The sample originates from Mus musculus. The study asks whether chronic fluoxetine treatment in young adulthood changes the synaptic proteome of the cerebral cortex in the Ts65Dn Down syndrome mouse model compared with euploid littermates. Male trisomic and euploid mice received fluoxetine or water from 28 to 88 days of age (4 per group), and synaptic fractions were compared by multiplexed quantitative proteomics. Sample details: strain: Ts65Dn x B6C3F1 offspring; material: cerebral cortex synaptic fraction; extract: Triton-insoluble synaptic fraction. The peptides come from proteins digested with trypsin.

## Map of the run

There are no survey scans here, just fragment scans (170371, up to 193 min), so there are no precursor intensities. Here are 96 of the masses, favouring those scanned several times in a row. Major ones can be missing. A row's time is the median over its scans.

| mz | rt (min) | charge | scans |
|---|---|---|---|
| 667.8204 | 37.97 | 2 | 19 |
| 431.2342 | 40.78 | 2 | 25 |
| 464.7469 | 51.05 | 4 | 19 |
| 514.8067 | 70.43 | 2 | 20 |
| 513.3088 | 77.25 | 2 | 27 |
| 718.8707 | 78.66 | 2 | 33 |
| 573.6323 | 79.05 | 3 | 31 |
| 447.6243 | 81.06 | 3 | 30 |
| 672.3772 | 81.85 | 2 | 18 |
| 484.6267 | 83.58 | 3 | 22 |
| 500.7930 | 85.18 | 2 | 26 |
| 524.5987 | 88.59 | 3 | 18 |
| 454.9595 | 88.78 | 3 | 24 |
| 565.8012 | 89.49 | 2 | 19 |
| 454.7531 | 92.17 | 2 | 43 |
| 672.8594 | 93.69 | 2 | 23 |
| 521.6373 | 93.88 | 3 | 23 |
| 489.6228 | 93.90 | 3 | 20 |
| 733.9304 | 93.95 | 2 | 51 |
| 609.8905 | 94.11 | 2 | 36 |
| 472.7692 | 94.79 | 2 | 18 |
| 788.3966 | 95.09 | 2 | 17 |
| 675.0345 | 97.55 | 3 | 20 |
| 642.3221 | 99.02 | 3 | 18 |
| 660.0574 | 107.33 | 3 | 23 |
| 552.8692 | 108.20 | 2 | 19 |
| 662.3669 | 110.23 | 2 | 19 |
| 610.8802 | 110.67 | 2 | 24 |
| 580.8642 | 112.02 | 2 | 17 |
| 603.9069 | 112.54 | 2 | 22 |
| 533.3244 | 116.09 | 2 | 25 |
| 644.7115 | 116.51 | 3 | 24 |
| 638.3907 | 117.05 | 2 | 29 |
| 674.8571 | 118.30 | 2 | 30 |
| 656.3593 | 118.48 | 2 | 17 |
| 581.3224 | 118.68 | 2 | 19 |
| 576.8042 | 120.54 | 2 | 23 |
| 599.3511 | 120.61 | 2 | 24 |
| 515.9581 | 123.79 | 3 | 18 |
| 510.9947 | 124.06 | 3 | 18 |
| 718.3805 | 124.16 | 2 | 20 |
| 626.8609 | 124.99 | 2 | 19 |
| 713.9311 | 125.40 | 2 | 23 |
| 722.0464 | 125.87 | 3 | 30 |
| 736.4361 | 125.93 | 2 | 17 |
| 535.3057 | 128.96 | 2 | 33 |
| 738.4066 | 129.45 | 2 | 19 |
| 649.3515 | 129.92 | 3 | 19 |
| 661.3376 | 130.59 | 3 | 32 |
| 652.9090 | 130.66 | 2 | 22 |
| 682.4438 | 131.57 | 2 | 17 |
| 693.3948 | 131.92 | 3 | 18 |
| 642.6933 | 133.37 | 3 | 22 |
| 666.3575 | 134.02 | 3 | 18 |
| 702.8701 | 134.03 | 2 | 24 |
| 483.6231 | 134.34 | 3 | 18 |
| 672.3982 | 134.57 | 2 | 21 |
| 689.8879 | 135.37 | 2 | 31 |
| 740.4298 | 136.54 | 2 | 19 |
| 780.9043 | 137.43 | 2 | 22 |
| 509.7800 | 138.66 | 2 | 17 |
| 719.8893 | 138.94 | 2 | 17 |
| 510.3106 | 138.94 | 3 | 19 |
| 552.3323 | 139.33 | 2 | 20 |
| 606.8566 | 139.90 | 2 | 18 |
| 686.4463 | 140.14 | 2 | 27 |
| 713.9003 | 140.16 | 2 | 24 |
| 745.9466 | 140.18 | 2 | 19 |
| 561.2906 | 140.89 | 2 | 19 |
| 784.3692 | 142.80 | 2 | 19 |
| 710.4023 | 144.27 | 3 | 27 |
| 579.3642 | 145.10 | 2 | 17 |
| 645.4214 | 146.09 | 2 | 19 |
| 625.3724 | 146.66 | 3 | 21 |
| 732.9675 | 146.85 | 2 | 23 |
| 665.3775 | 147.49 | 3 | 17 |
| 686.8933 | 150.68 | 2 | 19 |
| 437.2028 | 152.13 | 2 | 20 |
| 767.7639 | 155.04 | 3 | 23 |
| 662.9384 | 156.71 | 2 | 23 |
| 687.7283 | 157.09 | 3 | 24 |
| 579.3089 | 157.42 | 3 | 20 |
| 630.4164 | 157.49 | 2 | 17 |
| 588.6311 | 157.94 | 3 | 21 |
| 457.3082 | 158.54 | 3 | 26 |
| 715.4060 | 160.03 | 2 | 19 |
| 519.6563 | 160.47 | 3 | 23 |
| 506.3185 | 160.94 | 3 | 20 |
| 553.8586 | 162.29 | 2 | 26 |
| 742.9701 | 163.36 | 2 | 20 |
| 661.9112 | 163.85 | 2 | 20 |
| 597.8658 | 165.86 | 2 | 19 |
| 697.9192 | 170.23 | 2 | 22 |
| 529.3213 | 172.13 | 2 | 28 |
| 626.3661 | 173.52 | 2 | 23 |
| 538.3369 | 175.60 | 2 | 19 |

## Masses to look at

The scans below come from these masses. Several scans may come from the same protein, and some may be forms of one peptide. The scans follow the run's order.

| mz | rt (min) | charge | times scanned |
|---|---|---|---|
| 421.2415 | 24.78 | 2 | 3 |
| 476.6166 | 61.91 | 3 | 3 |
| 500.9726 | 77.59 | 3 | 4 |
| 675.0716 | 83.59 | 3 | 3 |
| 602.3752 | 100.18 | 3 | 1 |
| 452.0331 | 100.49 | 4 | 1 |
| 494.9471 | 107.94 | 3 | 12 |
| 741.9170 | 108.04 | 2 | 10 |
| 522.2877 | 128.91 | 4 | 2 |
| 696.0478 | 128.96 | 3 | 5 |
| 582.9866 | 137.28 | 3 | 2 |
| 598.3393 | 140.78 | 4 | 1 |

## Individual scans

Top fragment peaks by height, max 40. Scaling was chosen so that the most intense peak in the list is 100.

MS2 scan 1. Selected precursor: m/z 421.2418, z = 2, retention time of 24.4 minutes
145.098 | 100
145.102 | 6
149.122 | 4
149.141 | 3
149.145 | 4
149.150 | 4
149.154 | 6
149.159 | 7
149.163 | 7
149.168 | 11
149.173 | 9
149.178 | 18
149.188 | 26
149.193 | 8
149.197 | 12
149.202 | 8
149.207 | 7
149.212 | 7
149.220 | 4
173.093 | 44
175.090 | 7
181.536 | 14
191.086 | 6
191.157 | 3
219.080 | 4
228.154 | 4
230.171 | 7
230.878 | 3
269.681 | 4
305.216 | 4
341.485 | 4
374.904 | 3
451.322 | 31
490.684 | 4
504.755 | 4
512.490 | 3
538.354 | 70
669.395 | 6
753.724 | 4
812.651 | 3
Ion assignments: no ion series assigned
Best candidate: none found

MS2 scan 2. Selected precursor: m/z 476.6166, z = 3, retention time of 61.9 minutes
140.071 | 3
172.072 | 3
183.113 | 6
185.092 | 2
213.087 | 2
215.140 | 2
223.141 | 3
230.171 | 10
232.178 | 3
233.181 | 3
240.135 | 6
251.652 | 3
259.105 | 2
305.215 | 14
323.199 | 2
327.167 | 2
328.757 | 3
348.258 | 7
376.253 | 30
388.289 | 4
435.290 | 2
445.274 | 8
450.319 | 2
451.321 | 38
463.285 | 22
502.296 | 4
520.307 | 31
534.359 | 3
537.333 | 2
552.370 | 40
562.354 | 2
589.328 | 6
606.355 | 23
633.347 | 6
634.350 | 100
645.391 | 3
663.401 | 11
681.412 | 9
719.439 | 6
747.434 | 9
Ion assignments: {"internal GN": 172.072, "internal SGN": 259.105, "whole tag": 305.215, "a1": 348.258, "b1": 376.253, "a2": 435.290, "b2-H2O": 445.274, "y1": 451.321, "b2": 463.285, "b3-H2O": 502.296, "b3": 520.307, "y2-H2O": 534.359, "y2": 552.370, "a4": 606.355, "b4": 634.350, "y3-H2O": 663.401, "y3": 681.412, "a5": 719.439, "b5": 747.434}
Best candidate: (+304.21)-ASGNLETK(+304.21) [secure]
Protein: Non-selective voltage-gated ion channel VDAC3 (Vdac3, Q60931) (or a close relative)

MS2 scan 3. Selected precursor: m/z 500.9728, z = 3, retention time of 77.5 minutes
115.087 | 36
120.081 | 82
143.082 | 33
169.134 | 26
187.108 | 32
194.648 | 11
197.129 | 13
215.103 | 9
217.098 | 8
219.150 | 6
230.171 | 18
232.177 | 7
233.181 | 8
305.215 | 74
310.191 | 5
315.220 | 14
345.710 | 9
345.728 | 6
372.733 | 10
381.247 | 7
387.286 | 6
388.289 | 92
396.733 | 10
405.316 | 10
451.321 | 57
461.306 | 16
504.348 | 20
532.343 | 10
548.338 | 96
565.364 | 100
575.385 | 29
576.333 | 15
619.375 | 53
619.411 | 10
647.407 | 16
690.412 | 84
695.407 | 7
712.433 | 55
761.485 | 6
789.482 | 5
Ion assignments: {"a2": 115.087, "imm(F)": 120.081, "b2": 143.082, "internal DV-CO": 187.108, "internal DV": 215.103, "whole tag": 305.215, "b4 2+": 345.710, "y1": 451.321, "internal AK(+304.21)": 504.348, "y2-NH3": 548.338, "y2": 565.364, "b3": 575.385, "internal AK(+304.21)D": 619.375, "internal K(+304.21)DV": 647.407, "b4": 690.412, "y3-NH3": 695.407, "y3": 712.433, "a5": 761.485, "b5": 789.482}
Best candidate: AAK(+304.21)DVFNK(+304.21) [secure]
Protein: Non-selective voltage-gated ion channel VDAC3 (Vdac3, Q60931)

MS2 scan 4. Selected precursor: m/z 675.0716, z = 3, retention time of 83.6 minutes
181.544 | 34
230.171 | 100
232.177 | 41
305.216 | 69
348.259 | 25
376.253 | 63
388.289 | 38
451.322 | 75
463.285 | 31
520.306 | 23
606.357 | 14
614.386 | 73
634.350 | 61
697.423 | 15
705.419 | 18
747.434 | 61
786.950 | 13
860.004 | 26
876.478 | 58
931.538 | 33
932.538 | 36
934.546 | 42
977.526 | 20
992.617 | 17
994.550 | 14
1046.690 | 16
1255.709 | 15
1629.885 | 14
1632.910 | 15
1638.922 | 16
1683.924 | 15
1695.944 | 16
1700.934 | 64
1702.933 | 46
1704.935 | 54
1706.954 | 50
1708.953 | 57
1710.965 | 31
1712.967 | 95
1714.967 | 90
Compared with scan 2, the neutral mass is about 595.37 Da heavier. Shared peaks include that scan's b1, b2, b3, b4, b5 and y1.
Ion assignments: {"whole tag": 305.216, "a1": 348.259, "b1": 376.253, "y1": 451.322, "b2": 463.285, "b3": 520.306, "a4": 606.357, "y2": 614.386, "b4": 634.350, "internal TK(+304.21)Y": 697.423, "b8 2+": 705.419, "b5": 747.434, "b9 2+": 786.950, "b6": 876.478, "b7": 977.526, "y3": 1046.690}
Best candidate: (+304.21)-ASGNLETK(+304.21)YK(+304.21) [secure]
Protein: Non-selective voltage-gated ion channel VDAC3 (Vdac3, Q60931)

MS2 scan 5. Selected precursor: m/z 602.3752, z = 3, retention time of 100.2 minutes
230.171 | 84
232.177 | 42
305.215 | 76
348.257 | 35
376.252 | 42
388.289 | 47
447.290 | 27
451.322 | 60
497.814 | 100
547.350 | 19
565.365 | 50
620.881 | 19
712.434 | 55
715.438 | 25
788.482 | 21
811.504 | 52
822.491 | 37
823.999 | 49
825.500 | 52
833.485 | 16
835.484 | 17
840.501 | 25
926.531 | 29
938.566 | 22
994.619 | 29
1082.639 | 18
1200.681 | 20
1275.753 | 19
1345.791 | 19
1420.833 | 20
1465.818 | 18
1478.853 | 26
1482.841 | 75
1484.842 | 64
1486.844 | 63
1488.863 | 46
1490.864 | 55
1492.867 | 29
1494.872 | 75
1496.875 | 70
Relative to scan 3, the neutral mass is about 304.21 Da heavier. Recurring here: scan 3's y1, y2 and y3. Moved by the same mass, divided by the ion's charge: scan 3's b2 to 447.290, b4 to 994.619, b4 2+ to 497.814.
Ion assignments: {"whole tag": 305.215, "a1": 348.257, "b1": 376.252, "b2": 447.290, "y1": 451.322, "b4 2+": 497.814, "b5 2+": 547.350, "y2": 565.365, "b6 2+": 620.881, "y3": 712.434, "y7 2+": 715.438, "y4": 811.504, "y5": 926.531, "b4": 994.619}
Best candidate: (+304.21)-AAK(+304.21)DVFNK(+304.21) [secure]
Protein: Non-selective voltage-gated ion channel VDAC3 (Vdac3, Q60931)

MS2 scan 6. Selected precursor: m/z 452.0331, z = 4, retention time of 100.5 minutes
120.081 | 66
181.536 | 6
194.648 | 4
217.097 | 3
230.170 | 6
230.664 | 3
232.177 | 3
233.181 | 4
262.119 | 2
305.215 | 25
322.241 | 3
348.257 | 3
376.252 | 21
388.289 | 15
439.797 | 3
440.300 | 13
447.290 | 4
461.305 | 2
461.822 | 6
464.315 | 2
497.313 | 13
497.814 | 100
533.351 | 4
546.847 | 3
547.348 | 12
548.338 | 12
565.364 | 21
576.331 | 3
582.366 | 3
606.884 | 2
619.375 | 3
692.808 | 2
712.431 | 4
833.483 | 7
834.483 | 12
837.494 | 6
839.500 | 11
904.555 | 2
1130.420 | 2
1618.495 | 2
Same neutral mass as scan 5, at another charge and at about the same time. Recurring here: scan 5's b1, b2, b4 2+, b5 2+, y2 and y3.
Ion assignments: {"imm(F)": 120.081, "internal FN": 262.119, "whole tag": 305.215, "a1": 348.257, "b1": 376.252, "b3 2+": 440.300, "b2": 447.290, "b4 2+": 497.814, "b5 2+": 547.348, "y2-NH3": 548.338, "y2": 565.364, "internal AK(+304.21)D": 619.375, "y3": 712.431}
Best candidate: (+304.21)-AAK(+304.21)DVFNK(+304.21) [secure]
Protein: Non-selective voltage-gated ion channel VDAC3 (Vdac3, Q60931)

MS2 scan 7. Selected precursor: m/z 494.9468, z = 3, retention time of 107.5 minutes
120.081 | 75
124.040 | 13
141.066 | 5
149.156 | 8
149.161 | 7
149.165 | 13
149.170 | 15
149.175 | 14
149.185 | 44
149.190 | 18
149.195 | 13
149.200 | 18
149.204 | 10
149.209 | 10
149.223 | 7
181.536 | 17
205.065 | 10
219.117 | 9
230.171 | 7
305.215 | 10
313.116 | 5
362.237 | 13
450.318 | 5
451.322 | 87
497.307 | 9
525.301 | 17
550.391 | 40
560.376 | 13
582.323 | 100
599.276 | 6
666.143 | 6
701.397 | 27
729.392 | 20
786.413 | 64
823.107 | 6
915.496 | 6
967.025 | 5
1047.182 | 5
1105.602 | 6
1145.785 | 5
Ion assignments: {"imm(F)": 120.081, "internal GM(+15.99)": 205.065, "whole tag": 305.215, "b1": 362.237, "y1": 451.322, "a2": 497.307, "b2": 525.301, "y2": 550.391, "b3": 582.323, "a4": 701.397, "b4": 729.392, "b5": 786.413}
Best candidate: (+304.21)-GYGFGM(+15.99)VK(+304.21) [secure]
Protein: Non-selective voltage-gated ion channel VDAC3 (Vdac3, Q60931)

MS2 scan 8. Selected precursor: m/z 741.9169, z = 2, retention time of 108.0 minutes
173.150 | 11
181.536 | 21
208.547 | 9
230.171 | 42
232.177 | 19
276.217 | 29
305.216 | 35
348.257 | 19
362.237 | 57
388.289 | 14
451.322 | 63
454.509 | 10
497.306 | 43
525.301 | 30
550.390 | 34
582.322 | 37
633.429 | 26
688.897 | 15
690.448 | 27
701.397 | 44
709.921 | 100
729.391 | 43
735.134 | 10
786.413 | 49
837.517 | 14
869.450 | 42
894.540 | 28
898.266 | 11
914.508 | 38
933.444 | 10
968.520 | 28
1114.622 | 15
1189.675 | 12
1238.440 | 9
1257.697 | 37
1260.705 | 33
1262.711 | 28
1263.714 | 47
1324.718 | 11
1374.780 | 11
The same neutral mass as scan 7, in a different charge state and at about the same time. Shared peaks include scan 7's b1, b2, b3, b4, b5, y1 and y2.
Ion assignments: {"whole tag": 305.216, "b1": 362.237, "y1": 451.322, "a2": 497.306, "b2": 525.301, "y2": 550.390, "b3": 582.322, "y3-CH4SO": 633.429, "y4-CH4SO": 690.448, "a4": 701.397, "prec-CH4SO 2+": 709.921, "b4": 729.391, "b5": 786.413, "y5-CH4SO": 837.517, "b6-CH4SO": 869.450, "y6-CH4SO": 894.540, "b6": 933.444, "b7-CH4SO": 968.520}
Best candidate: (+304.21)-GYGFGM(+15.99)VK(+304.21) [secure]
Protein: Non-selective voltage-gated ion channel VDAC3 (Vdac3, Q60931)

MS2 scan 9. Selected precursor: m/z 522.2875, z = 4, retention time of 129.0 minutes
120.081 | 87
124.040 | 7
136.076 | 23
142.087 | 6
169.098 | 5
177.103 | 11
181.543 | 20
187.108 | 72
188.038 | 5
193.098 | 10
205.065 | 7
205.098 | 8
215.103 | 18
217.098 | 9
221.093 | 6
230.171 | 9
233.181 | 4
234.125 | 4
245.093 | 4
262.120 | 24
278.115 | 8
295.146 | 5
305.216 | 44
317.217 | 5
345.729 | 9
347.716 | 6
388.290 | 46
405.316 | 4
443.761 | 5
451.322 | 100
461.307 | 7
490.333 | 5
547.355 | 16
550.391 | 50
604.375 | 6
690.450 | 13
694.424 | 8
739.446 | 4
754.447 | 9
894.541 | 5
Ion assignments: {"imm(F)": 120.081, "imm(Y)": 136.076, "internal GF-CO": 177.103, "a2": 187.108, "internal GY-CO": 193.098, "internal GM(+15.99)": 205.065, "internal GF": 205.098, "b2": 215.103, "internal GY": 221.093, "internal FN-CO": 234.125, "internal FN": 262.120, "internal GYG": 278.115, "whole tag": 305.216, "y1": 451.322, "internal K(+304.21)G": 490.333, "internal NK(+304.21)": 547.355, "y2": 550.391, "internal NK(+304.21)G": 604.375, "y4-CH4SO": 690.450, "internal FNK(+304.21)": 694.424, "y4": 754.447, "y6-CH4SO": 894.541}
Best candidate: DVFNK(+304.21)GYGFGM(+15.99)VK(+304.21) [uncertain]
Protein: Non-selective voltage-gated ion channel VDAC3 (Vdac3, Q60931), if the peptide is right

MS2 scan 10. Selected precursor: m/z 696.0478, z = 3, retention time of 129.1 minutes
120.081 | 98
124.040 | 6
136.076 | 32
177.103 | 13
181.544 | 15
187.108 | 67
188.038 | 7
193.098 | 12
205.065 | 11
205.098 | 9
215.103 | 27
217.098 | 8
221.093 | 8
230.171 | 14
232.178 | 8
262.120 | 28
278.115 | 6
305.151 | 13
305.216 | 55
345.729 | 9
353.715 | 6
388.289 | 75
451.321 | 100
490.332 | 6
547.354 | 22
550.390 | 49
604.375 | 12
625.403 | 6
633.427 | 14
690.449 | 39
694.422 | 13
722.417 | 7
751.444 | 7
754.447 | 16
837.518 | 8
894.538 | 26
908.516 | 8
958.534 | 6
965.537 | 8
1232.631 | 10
Against scan 8, this peptide measures about 603.30 Da heavier. Recurring here: that scan's y1 and y2. Moved by the same mass: that scan's b1 to 965.537 (b6 here).
Ion assignments: {"imm(F)": 120.081, "imm(Y)": 136.076, "internal GF-CO": 177.103, "a2": 187.108, "internal GY-CO": 193.098, "internal GM(+15.99)": 205.065, "internal GF": 205.098, "b2": 215.103, "internal GY": 221.093, "internal FN": 262.120, "internal GYG": 278.115, "whole tag": 305.216, "y1": 451.321, "internal K(+304.21)G": 490.332, "internal NK(+304.21)": 547.354, "y2": 550.390, "internal NK(+304.21)G": 604.375, "y3-CH4SO": 633.427, "y4-CH4SO": 690.449, "internal FNK(+304.21)": 694.422, "internal FNK(+304.21)G": 751.444, "y4": 754.447, "y5-CH4SO": 837.518, "y6-CH4SO": 894.538, "b5": 908.516, "y6": 958.534, "b6": 965.537}
Best candidate: DVFNK(+304.21)GYGFGM(+15.99)VK(+304.21) [secure]
Protein: Non-selective voltage-gated ion channel VDAC3 (Vdac3, Q60931)

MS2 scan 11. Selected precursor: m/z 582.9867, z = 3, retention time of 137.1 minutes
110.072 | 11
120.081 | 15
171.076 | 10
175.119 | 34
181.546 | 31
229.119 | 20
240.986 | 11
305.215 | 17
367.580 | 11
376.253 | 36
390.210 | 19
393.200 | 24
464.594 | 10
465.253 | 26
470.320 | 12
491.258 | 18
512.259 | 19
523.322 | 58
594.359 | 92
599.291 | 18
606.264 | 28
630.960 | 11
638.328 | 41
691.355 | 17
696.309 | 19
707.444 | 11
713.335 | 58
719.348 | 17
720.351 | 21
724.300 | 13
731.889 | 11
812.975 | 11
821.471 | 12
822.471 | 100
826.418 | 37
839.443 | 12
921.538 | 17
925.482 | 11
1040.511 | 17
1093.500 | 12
Ion assignments: {"imm(H)": 110.072, "imm(F)": 120.081, "y1": 175.119, "internal LD": 229.119, "whole tag": 305.215, "b1": 376.253, "y4": 512.259, "b2": 523.322, "b3": 594.359, "y5": 599.291, "y6-NH3": 696.309, "b4": 707.444, "y6": 713.335, "b5": 822.471, "y7": 826.418, "b6": 921.538, "y8": 925.482, "y9": 1040.511}
Best candidate: (+304.21)-AFALDVINSAHER [secure]
Protein: Inorganic pyrophosphatase 2, mitochondrial (Ppa2, Q91VM9)

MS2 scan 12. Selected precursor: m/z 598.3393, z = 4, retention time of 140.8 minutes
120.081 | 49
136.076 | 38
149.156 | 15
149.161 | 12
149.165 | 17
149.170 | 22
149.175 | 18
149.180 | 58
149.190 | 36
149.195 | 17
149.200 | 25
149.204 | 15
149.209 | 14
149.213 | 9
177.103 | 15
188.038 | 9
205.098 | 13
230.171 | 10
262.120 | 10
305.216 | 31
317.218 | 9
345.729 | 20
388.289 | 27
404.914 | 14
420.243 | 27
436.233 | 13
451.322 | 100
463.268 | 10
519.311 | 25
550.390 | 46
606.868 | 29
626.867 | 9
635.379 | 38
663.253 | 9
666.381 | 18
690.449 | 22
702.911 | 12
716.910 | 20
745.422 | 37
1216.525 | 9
Against scan 10, the neutral mass is about 304.21 Da heavier. Recurring here: scan 10's y1 and y2. Moved by the same mass: that scan's b2 to 519.311.
Ion assignments: {"imm(F)": 120.081, "imm(Y)": 136.076, "internal GF-CO": 177.103, "internal GF": 205.098, "internal FN": 262.120, "whole tag": 305.216, "b1": 420.243, "y1": 451.322, "b2": 519.311, "y2": 550.390, "b5 2+": 606.868, "b6-NH3 2+": 626.867, "b6 2+": 635.379, "b3": 666.381, "y4-CH4SO": 690.449, "b7 2+": 716.910, "b8 2+": 745.422}
Best candidate: (+304.21)-DVFNK(+304.21)GYGFGM(+15.99)VK(+304.21) [secure]
Protein: Non-selective voltage-gated ion channel VDAC3 (Vdac3, Q60931)

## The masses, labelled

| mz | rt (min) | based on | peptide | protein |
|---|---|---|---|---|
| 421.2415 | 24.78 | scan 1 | unknown | - |
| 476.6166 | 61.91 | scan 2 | (+304.21)-ASGNLETK(+304.21) | Vdac3 (or a close relative) |
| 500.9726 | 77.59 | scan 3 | AAK(+304.21)DVFNK(+304.21) | Vdac3 |
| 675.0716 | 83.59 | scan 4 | (+304.21)-ASGNLETK(+304.21)YK(+304.21) | Vdac3 |
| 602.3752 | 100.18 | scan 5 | (+304.21)-AAK(+304.21)DVFNK(+304.21) | Vdac3 |
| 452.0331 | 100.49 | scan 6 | (+304.21)-AAK(+304.21)DVFNK(+304.21) | Vdac3 |
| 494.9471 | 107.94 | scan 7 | (+304.21)-GYGFGM(+15.99)VK(+304.21) | Vdac3 |
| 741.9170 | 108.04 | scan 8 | (+304.21)-GYGFGM(+15.99)VK(+304.21) | Vdac3 |
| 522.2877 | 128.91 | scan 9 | DVFNK(+304.21)GYGFGM(+15.99)VK(+304.21) (uncertain) | Vdac3, if the peptide is right |
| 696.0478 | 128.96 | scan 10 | DVFNK(+304.21)GYGFGM(+15.99)VK(+304.21) | Vdac3 |
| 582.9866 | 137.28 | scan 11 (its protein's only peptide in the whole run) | (+304.21)-AFALDVINSAHER | Ppa2 (rests on one peptide) |
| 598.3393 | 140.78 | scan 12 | (+304.21)-DVFNK(+304.21)GYGFGM(+15.99)VK(+304.21) | Vdac3 |

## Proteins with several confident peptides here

- Scans 2, 3, 4, 5, 6, 7, 8, 10 and 12: 5 peptides of Non-selective voltage-gated ion channel VDAC3 (Vdac3, Q60931). These scans cover residues 13-28 and 54-63 of its 283 residues. 1 of the peptides could also come from a close relative. Scan 9 may belong here too.